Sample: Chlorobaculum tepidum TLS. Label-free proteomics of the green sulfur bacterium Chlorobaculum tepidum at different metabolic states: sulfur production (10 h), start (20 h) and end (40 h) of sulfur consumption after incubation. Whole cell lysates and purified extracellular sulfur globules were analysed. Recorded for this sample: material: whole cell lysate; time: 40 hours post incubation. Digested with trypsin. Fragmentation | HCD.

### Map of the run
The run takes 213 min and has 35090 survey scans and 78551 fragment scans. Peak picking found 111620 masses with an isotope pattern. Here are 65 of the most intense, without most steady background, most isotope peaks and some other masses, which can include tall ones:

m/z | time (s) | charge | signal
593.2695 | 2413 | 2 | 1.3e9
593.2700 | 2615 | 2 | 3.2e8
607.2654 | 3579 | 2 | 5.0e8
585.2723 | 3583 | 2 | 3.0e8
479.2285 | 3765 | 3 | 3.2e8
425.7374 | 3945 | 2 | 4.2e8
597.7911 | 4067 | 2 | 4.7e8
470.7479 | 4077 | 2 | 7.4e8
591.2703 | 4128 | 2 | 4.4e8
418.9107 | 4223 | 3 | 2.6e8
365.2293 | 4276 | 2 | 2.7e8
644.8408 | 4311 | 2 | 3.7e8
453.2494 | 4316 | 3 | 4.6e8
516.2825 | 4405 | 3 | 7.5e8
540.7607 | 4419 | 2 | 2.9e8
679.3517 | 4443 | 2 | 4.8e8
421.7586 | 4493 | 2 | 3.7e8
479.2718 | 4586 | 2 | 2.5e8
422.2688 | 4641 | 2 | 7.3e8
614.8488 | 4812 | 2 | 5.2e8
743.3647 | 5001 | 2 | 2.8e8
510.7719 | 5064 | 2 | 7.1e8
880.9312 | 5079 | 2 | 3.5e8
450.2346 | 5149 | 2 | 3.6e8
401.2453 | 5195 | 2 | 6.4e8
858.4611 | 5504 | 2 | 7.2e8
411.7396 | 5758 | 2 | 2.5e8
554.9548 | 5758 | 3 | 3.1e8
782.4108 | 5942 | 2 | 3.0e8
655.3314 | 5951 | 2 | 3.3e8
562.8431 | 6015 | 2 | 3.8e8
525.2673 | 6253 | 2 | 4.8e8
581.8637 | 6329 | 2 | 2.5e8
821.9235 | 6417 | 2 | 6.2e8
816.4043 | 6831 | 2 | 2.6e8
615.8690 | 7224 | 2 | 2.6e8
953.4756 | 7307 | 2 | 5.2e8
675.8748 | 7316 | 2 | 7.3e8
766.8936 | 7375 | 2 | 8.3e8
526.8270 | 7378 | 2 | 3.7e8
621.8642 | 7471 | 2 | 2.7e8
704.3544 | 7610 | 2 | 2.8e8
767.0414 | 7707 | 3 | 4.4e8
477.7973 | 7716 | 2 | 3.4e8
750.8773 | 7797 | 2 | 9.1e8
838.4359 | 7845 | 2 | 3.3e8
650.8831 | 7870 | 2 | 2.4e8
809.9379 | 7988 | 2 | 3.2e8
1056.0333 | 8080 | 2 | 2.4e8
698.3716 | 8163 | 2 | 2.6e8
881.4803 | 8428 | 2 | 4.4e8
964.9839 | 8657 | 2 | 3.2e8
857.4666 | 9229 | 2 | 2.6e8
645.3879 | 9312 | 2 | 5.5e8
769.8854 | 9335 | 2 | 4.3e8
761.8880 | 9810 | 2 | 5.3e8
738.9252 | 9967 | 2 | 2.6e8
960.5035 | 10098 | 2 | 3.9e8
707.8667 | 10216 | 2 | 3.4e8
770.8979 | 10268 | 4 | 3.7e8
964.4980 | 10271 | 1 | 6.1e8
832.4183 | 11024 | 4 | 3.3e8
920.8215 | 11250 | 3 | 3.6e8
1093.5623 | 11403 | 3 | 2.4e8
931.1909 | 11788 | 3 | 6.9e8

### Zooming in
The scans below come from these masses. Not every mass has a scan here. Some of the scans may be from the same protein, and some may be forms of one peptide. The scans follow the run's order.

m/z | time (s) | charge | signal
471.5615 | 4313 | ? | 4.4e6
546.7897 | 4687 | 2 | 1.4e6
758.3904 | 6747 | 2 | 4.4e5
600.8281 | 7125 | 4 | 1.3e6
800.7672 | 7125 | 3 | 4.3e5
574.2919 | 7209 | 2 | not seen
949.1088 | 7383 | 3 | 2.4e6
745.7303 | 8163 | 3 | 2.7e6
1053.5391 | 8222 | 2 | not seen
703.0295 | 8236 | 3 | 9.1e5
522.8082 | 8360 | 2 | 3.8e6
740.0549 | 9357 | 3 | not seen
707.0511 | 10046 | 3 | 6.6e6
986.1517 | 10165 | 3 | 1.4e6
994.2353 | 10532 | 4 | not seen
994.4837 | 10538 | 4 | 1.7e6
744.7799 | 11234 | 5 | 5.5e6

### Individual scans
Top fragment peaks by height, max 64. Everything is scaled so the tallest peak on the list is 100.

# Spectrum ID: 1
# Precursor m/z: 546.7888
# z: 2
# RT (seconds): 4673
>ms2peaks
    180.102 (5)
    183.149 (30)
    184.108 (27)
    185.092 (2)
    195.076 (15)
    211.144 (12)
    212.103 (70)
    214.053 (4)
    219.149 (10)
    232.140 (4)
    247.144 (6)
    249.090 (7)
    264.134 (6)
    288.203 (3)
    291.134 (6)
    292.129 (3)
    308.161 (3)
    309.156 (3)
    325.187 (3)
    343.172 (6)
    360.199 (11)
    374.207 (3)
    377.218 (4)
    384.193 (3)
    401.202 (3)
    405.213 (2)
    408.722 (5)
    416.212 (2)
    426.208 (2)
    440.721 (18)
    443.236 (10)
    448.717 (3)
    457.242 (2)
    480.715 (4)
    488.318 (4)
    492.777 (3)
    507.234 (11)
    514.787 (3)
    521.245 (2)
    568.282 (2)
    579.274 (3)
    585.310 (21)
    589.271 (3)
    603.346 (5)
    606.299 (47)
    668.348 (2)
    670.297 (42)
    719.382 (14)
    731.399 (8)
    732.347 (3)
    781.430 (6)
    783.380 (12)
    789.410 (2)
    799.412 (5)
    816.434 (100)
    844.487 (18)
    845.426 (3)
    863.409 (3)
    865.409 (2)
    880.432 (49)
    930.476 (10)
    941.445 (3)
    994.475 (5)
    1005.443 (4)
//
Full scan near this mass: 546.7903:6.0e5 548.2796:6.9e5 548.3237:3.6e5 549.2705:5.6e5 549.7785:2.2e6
Marked peaks: y2 +LR 288.20 | y4 +TV 488.32 | y5 +D 603.35 | y6 +Q 731.40 | y7 +L 844.49 | b2 +TM[Oxidation] 249.09 | b2-CH4SO 185.09 | precursor-CH4SO^2+ 514.79
Best candidate: TM[Oxidation]LQDTVLR
Estimated confidence: 75%
Other contenders: FVLM[Oxidation]PQNAR picked at isotope +1 (5%); other (20%)
Source protein: mannose-1-phosphate guanylyltransferase (CT0309, Q8KFL7), if the peptide is right

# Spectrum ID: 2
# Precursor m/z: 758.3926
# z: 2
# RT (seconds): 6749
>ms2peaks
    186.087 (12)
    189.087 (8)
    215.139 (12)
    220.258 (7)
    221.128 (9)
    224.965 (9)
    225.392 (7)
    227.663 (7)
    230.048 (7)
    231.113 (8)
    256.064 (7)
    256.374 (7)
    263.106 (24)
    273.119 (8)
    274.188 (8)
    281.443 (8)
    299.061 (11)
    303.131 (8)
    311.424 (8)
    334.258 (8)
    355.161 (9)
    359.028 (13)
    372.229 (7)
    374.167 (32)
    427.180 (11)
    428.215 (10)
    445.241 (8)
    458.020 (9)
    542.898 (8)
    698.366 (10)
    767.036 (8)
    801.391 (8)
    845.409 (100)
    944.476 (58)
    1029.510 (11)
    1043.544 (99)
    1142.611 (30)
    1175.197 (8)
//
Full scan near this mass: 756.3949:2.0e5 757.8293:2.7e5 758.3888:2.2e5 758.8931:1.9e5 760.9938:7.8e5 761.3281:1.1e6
Marked peaks: y7 845.41 | y8 +V 944.48 | y9 +V 1043.54 | y10 +V 1142.61 | b2 +TS 189.09 | b3 +N 303.13 | b4 +A 374.17 | internal-NA 186.09 | internal-SNA 273.12
Best candidate: TSNAVVVPMQAGWR
Estimated confidence: 90%
Source protein: mannose-1-phosphate guanylyltransferase (CT0309, Q8KFL7)

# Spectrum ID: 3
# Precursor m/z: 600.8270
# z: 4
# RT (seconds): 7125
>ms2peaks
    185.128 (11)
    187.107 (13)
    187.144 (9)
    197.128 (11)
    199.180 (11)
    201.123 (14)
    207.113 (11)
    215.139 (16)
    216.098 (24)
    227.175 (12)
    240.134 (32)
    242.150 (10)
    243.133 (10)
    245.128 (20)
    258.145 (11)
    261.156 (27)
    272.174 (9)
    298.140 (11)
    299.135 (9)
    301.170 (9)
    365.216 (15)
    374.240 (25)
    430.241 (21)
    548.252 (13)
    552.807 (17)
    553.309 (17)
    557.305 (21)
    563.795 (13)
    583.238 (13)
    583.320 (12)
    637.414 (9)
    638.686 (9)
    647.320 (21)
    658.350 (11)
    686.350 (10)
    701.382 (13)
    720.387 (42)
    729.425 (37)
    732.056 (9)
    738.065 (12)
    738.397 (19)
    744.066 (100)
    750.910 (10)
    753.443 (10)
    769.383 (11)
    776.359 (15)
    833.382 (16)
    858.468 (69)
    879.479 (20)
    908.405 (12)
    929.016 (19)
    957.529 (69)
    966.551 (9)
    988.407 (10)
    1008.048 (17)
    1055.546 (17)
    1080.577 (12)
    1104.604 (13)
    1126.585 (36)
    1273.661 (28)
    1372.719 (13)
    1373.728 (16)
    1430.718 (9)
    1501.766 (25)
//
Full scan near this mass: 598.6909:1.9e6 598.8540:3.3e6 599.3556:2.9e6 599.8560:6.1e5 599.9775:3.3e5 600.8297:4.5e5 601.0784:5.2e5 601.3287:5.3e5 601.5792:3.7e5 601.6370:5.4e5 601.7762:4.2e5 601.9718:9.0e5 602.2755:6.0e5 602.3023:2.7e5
Marked peaks: y5^2+ 301.17 | y6 +K 729.43 | y6^2+ 365.22 | y7 +E 858.47 | y8 +V 957.53 | y9 +F 1104.60 | y9^2+ 552.81 | y13^2+ 750.91 | y15^2+ +TR 879.48 | y16^2+ +V 929.02 | y17^3+ +G 638.69 | y18^2+ +T 1008.05 | y19^3+ +S 701.38 | y20^3+ +G 720.39 | y21^3+ +A 744.07 | b3 +AVA 242.15 | y5-H2O 583.32 | internal-PV 197.13 | internal-VT 201.12 | internal-LE-CO 215.14 | internal-AGS 216.10 | internal-EK-H2O 240.13 | internal-LE 243.13 | internal-EK 258.15 | y9^2+ isotope 553.31
Best candidate: AVAGSTGVTRPVAEFVEKPSLER
Estimated confidence: 99%
Source protein: mannose-1-phosphate guanylyltransferase (CT0309, Q8KFL7)

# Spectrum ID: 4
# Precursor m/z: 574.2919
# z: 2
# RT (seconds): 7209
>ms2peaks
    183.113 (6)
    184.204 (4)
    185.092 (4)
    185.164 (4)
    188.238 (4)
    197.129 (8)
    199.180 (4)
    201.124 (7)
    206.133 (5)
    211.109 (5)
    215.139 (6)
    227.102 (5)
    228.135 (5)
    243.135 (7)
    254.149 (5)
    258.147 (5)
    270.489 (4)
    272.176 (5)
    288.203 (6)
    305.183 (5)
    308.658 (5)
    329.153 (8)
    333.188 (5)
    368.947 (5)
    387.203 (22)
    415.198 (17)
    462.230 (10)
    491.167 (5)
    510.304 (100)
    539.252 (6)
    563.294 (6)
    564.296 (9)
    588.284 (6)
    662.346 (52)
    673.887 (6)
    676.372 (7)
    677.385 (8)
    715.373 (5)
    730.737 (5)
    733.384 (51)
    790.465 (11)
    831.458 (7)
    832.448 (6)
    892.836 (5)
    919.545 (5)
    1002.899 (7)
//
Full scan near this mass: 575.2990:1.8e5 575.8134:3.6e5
Marked peaks: y3 +SAR 333.19 | y4 +E 462.23 | y6 +SI 662.35 | y7 +A 733.38 | y8 +V 832.45 | b4 415.20 | y7-H2O 715.37 | a4 387.20 | internal-VAS 258.15
Best candidate: [Gln->pyro-Glu]-QGFVASIESAR
Estimated confidence: 99%
Source protein: mannose-1-phosphate guanylyltransferase (CT0309, Q8KFL7)

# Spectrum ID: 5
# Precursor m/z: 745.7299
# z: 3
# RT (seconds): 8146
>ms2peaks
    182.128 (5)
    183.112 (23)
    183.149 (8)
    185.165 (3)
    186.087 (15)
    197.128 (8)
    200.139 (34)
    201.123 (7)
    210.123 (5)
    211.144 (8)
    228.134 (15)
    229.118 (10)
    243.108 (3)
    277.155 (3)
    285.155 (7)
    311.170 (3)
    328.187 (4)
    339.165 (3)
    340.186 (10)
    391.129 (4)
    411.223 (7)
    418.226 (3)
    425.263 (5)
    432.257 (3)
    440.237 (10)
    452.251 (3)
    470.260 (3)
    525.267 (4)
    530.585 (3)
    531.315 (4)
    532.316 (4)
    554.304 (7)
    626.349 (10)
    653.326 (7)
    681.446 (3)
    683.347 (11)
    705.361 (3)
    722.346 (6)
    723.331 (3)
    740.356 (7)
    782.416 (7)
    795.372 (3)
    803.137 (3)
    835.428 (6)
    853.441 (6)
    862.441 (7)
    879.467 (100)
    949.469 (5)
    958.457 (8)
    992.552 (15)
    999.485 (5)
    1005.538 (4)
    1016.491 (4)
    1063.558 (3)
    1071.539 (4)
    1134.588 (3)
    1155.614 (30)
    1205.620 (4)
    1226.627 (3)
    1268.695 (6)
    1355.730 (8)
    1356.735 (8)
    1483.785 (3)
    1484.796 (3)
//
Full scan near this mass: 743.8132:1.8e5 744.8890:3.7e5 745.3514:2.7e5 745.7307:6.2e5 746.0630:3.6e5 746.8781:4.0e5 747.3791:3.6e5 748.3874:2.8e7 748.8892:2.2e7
Marked peaks: y3 +LHR 425.26 | y4 +E 554.30 | y5 +E 683.35 | y6 +V 782.42 | y7 +P 879.47 | y7^2+ 440.24 | y8 +I 992.55 | y9 +Y 1155.61 | y10 +I 1268.70 | y11 +S 1355.73 | y12 +Q 1483.79 | b2 +QV 228.13 | b2-H2O 210.12 | b8-H2O 862.44 | b9-H2O 949.47 | a2 200.14 | internal-SI-H2O 183.11 | internal-PL-CO 183.15 | internal-AN 186.09 | internal-VP 197.13 | internal-SI 201.12 | internal-PL 211.14 | internal-VE 229.12 | internal-NQ 243.11 | internal-IY 277.16 | internal-PLE 340.19 | internal-PLEA 411.22 | internal-PLEAN 525.27 | internal-PLEANQ 653.33 | y11 isotope 1356.74 | y12 isotope 1484.80
Best candidate: QVPLEANQSIYIPVEELHR
Estimated confidence: 99%
Source protein: mannose-1-phosphate guanylyltransferase (CT0309, Q8KFL7)

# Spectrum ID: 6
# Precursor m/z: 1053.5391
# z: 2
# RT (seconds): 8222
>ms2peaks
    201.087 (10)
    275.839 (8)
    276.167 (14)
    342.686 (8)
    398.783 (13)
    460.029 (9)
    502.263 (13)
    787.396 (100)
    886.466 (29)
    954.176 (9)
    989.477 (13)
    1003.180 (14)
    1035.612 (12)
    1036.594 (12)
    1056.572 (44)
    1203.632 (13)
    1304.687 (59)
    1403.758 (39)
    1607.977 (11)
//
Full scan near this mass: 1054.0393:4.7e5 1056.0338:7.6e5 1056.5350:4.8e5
Marked peaks: y2 +TR 276.17 | y4 +PE 502.26 | y7 +PST 787.40 | y8 +V 886.47 | y10 +GI 1056.57 | y11 +F 1203.63 | y12 +T 1304.69 | y13 +V 1403.76 | internal-AE 201.09
Best candidate: SAAESGSLVTFGIVPSTPETR
Estimated confidence: 90%
Source protein: mannose-1-phosphate guanylyltransferase (CT0309, Q8KFL7)

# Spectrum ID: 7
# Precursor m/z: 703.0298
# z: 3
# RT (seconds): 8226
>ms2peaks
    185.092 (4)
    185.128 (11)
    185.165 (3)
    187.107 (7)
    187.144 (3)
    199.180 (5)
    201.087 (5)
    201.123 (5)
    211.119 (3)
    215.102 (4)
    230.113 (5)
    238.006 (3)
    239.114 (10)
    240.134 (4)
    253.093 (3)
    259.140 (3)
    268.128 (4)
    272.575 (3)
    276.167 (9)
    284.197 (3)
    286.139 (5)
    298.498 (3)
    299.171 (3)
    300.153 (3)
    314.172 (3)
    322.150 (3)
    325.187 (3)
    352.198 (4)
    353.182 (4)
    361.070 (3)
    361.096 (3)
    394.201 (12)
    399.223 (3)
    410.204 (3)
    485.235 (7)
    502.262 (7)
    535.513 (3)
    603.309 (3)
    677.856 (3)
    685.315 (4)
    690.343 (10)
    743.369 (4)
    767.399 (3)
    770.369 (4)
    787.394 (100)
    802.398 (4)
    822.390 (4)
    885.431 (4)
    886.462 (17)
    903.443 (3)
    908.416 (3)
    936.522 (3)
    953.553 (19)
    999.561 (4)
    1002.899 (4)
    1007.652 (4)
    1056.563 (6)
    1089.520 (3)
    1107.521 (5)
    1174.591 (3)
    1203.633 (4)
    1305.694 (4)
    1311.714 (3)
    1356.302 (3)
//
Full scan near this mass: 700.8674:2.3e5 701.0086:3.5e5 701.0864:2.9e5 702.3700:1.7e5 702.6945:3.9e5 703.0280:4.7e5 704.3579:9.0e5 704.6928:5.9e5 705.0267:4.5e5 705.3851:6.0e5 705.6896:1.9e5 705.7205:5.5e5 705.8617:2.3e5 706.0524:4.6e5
Marked peaks: y2 +TR 276.17 | y4 +PE 502.26 | y5 +T 603.31 | y6 +S 690.34 | y7 +P 787.39 | y7^2+ 394.20 | y8 +V 886.46 | y10 +GI 1056.56 | y11 +F 1203.63 | b3 +SAA 230.11 | b9 802.40 | b10 +T 903.44 | b12 +FG 1107.52 | y2-NH3 259.14 | y4-NH3 485.24 | y7-NH3 770.37 | b8-H2O 685.32 | b10-H2O 885.43 | b12-H2O 1089.52 | internal-PS 185.09 | internal-AE 201.09 | internal-SL 201.12 | internal-PST-H2O 268.13 | internal-PST 286.14
Best candidate: SAAESGSLVTFGIVPSTPETR picked at isotope +1
Estimated confidence: 99%
Source protein: mannose-1-phosphate guanylyltransferase (CT0309, Q8KFL7)

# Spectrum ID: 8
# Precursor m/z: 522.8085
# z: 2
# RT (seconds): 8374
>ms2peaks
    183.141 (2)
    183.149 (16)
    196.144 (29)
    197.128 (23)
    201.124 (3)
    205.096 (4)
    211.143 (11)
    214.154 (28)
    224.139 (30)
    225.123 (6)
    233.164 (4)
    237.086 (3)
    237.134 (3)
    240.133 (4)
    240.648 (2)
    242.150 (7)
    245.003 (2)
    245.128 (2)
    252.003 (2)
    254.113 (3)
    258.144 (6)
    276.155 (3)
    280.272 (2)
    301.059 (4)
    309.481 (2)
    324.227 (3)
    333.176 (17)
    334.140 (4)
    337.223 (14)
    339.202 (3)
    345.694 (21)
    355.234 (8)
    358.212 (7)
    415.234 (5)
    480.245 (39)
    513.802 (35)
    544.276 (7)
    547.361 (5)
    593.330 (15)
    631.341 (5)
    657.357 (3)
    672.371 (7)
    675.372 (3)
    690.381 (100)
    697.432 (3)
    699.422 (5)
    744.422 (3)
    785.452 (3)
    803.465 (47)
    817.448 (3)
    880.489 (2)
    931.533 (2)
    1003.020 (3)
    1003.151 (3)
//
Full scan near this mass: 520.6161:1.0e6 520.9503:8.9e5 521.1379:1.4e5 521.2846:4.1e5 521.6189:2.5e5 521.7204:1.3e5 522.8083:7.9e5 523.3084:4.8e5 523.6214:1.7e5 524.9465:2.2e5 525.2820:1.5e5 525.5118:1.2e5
Marked peaks: y2 +EK 276.16 | y3 +G 333.18 | y4 +F 480.25 | y5 +L 593.33 | y6 +P 690.38 | y6^2+ 345.69 | y7 +L 803.47 | b2 +QL 242.15 | b3 +L 355.23 | y2-H2O 258.14 | y6-H2O 672.37 | y7-H2O 785.45 | b2-H2O 224.14 | b2-NH3 225.12 | b3-H2O 337.22 | b5-H2O 547.36 | b8-H2O 880.49 | a2 214.15 | precursor-H2O^2+ 513.80 | internal-LP-CO 183.15 | internal-FG 205.10 | internal-LP 211.14 | internal-LLP 324.23 | internal-FGE 334.14 | internal-PLF 358.21 | internal-PLFG 415.23 | internal-PLFGE 544.28
Best candidate: QLLPLFGEK
Estimated confidence: 99%
Source protein: mannose-1-phosphate guanylyltransferase (CT0309, Q8KFL7)

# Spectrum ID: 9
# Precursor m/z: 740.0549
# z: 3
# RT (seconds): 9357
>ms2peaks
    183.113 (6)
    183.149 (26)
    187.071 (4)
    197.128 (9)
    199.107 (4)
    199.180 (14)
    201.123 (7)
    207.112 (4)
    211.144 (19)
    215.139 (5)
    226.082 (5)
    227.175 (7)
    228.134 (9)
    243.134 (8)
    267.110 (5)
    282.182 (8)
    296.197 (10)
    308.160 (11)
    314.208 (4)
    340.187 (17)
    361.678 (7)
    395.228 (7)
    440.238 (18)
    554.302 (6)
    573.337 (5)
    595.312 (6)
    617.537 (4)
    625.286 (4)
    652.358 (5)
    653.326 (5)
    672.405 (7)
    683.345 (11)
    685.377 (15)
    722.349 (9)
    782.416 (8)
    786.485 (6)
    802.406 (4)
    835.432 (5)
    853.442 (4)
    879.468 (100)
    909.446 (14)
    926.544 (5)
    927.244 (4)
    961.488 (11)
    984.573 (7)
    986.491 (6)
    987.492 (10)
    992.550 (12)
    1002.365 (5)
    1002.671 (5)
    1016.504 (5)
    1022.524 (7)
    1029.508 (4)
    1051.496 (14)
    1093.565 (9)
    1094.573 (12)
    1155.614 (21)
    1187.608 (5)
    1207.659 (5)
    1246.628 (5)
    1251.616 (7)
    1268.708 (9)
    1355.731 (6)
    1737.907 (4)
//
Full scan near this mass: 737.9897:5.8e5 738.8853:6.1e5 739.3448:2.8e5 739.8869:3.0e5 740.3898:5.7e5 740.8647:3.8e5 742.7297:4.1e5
Against scan 5, the neutral mass is about 17.03 Da lighter. Recurring here: scan 5's y5, y6, y7, y7^2+, y8, y9, y10 and y11.
Marked peaks: y4 554.30 | y5 +E 683.35 | y6 +V 782.42 | y7 +P 879.47 | y7^2+ 440.24 | y8 +I 992.55 | y9 +Y 1155.61 | y10 +I 1268.71 | y11 +S 1355.73 | b3 +[Gln->pyro-Glu]-QVP 308.16 | b18^2+ 1022.52 | a2 183.11 | internal-PLE 340.19 | internal-PLEANQ 653.33
Best candidate: [Gln->pyro-Glu]-QVPLEANQSIYIPVEELHR
Estimated confidence: 99%
Source protein: mannose-1-phosphate guanylyltransferase (CT0309, Q8KFL7)
Likely interfering peptide: SSPLALWQAEFTK (2+), giving y3 395.23 | y5 595.31 | y7 909.45 | y9 1093.57

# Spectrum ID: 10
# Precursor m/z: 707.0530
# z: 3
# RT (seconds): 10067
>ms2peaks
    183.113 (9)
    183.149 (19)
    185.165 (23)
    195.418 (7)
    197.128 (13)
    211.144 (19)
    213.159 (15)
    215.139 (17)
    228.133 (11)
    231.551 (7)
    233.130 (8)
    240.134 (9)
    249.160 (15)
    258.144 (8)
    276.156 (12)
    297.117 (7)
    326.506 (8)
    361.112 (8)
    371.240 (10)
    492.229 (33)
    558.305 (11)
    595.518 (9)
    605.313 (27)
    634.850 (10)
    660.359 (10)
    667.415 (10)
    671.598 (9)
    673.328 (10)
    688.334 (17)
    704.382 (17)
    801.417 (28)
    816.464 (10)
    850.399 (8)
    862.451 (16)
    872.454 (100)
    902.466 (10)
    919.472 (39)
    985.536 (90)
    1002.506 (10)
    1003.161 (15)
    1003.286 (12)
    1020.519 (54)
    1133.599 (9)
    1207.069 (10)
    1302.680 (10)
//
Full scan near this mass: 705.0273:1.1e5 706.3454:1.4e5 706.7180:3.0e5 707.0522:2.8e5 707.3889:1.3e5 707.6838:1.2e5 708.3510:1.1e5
Marked peaks: -
Best candidate: unknown
Part of the spectrum fits: KAMLEDIAILTGGTVISEEK (3+), giving y2 276.16 | y4 492.23 | y5 605.31 | b6 688.33 | y6 704.38 | b7 801.42 | y8 862.45 | b8 872.45 | y9 919.47 | b9 985.54 | y10 1020.52 | y11 1133.60

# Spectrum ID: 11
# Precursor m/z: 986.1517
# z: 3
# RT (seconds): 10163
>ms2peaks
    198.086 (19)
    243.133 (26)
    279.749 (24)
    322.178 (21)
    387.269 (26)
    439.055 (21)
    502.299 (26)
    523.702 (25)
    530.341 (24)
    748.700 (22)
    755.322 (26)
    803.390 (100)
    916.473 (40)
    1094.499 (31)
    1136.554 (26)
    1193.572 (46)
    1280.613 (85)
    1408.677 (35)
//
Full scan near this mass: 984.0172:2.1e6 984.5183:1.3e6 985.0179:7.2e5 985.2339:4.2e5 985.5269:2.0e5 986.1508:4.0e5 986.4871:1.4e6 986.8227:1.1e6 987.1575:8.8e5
Marked peaks: y3 +IVR 387.27 | y4 +D 502.30 | y7 +GED 803.39 | y8 +L 916.47 | y10 +GY 1136.55 | y11 +G 1193.57 | y12 +S 1280.61 | y13 +Q 1408.68 | b2 +LE 243.13 | b7 755.32 | b10 +PLE 1094.50
Best candidate: LENPGDEPLELIEVQSGGYLGEDDIVR
Estimated confidence: 90%
Source protein: mannose-1-phosphate guanylyltransferase (CT0309, Q8KFL7)

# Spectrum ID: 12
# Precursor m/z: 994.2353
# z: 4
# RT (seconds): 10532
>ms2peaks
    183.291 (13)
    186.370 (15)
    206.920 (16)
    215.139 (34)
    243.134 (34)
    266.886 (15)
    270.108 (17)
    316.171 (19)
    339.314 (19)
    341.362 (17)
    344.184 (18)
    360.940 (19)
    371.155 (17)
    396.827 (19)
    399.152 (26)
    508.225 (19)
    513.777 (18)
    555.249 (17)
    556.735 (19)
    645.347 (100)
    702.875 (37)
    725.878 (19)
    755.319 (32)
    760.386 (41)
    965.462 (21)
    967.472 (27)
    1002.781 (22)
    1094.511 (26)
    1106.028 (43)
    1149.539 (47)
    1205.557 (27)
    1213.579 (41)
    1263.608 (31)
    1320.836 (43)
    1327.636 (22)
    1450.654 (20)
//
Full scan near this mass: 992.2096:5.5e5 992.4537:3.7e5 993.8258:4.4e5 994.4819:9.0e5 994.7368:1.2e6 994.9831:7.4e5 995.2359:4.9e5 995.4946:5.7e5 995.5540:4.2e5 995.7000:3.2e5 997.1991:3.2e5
Compared with scan 11, the neutral mass is about 1017.48 Da heavier. Shared peaks include scan 11's b2, b7 and b10.
Marked peaks: y5 645.35 | y6 +D 760.39 | y11^2+ 702.88 | y16^2+ 967.47 | y19^2+ +GGY 1106.03 | y20^2+ +S 1149.54 | y21^2+ +Q 1213.58 | y23^2+ +EV 1327.64 | b2 +LE 243.13 | b7 755.32 | b9 +PL 965.46 | b10 +E 1094.51 | a2 215.14 | internal-PGD 270.11 | internal-PGDE 399.15
Best candidate: LENPGDEPLELIEVQSGGYLGEDDIVRFEDHYGRL
Estimated confidence: 90%
Source protein: mannose-1-phosphate guanylyltransferase (CT0309, Q8KFL7)

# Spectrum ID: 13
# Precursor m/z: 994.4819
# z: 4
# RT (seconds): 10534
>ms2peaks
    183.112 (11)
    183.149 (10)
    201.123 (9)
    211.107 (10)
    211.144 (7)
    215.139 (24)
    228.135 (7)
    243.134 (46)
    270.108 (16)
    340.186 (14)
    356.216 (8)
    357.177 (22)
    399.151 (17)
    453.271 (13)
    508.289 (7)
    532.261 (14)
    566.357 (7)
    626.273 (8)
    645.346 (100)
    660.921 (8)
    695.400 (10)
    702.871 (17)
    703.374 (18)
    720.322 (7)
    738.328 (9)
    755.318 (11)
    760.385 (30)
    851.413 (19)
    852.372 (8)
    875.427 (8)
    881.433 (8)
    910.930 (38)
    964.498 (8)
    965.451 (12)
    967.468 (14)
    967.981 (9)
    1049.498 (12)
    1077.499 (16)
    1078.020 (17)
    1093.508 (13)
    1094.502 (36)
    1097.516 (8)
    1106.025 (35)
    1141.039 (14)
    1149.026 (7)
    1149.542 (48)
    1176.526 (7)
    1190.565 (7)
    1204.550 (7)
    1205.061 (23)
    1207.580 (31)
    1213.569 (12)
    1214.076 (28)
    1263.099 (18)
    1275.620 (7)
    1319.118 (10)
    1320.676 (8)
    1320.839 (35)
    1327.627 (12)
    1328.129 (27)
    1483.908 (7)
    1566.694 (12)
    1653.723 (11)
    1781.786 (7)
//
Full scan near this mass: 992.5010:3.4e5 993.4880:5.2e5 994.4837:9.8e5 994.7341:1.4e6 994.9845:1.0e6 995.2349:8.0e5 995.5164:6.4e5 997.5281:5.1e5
Marked peaks: y4 508.29 | y5 +H 645.35 | y11^2+ 702.87 | y15^2+ 910.93 | y16^2+ +L 967.47 | y19^2+ +GGY 1106.03 | y20^2+ +S 1149.54 | y21^2+ +Q 1213.57 | y22^2+ +V 1263.10 | y23^2+ +E 1327.63 | b2 +LE 243.13 | b3 +N 357.18 | b6 +PGD 626.27 | b7 +E 755.32 | b8 +P 852.37 | b9 +L 965.45 | b10 +E 1094.50 | b11 +L 1207.58 | b12 +I 1320.68 | y19-NH3^2+ 1097.52 | y20-NH3^2+ 1141.04 | y21-NH3^2+ 1205.06 | y23-NH3^2+ 1319.12 | b11-NH3 1190.57 | a2 215.14 | internal-PL-CO 183.15 | internal-PL 211.14 | internal-VQ 228.14 | internal-PGD 270.11 | internal-EPL 340.19 | internal-LEL 356.22 | internal-PGDE 399.15 | internal-PLEL 453.27 | internal-PLELI 566.36 | internal-PLELIE 695.40 | y11^2+ isotope 703.37 | y21^2+ isotope 1214.08 | y23^2+ isotope 1328.13
Best candidate: LENPGDEPLELIEVQSGGYLGEDDIVRFEDHYGRL picked at isotope +1
Estimated confidence: 99%
Source protein: mannose-1-phosphate guanylyltransferase (CT0309, Q8KFL7)

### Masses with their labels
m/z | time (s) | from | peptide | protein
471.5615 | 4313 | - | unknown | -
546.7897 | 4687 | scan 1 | TM[Oxidation]LQDTVLR (uncertain) | mannose-1-phosphate guanylyltransferase (Q8KFL7), if the peptide is right
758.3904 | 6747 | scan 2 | TSNAVVVPMQAGWR | mannose-1-phosphate guanylyltransferase (Q8KFL7)
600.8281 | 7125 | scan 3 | AVAGSTGVTRPVAEFVEKPSLER | mannose-1-phosphate guanylyltransferase (Q8KFL7)
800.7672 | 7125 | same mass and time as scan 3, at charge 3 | AVAGSTGVTRPVAEFVEKPSLER | mannose-1-phosphate guanylyltransferase (Q8KFL7)
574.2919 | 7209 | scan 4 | [Gln->pyro-Glu]-QGFVASIESAR | mannose-1-phosphate guanylyltransferase (Q8KFL7)
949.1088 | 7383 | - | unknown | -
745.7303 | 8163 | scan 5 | QVPLEANQSIYIPVEELHR | mannose-1-phosphate guanylyltransferase (Q8KFL7)
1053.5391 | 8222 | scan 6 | SAAESGSLVTFGIVPSTPETR | mannose-1-phosphate guanylyltransferase (Q8KFL7)
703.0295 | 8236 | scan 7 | SAAESGSLVTFGIVPSTPETR picked at isotope +1 | mannose-1-phosphate guanylyltransferase (Q8KFL7)
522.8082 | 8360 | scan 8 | QLLPLFGEK | mannose-1-phosphate guanylyltransferase (Q8KFL7)
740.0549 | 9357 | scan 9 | [Gln->pyro-Glu]-QVPLEANQSIYIPVEELHR | mannose-1-phosphate guanylyltransferase (Q8KFL7)
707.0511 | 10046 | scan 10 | unknown | -
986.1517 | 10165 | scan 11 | LENPGDEPLELIEVQSGGYLGEDDIVR | mannose-1-phosphate guanylyltransferase (Q8KFL7)
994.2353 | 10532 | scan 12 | LENPGDEPLELIEVQSGGYLGEDDIVRFEDHYGRL | mannose-1-phosphate guanylyltransferase (Q8KFL7)
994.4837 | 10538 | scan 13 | LENPGDEPLELIEVQSGGYLGEDDIVRFEDHYGRL picked at isotope +1 | mannose-1-phosphate guanylyltransferase (Q8KFL7)
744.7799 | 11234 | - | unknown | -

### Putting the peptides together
- Scans 2, 3, 4, 5, 6, 7, 8, 9, 11, 12 and 13: 8 peptides of mannose-1-phosphate guanylyltransferase (CT0309, Q8KFL7). These scans cover residues 27-35, 122-153, 159-181, 257-270 and 417-470 of its 470 residues. Scan 1 may belong here too.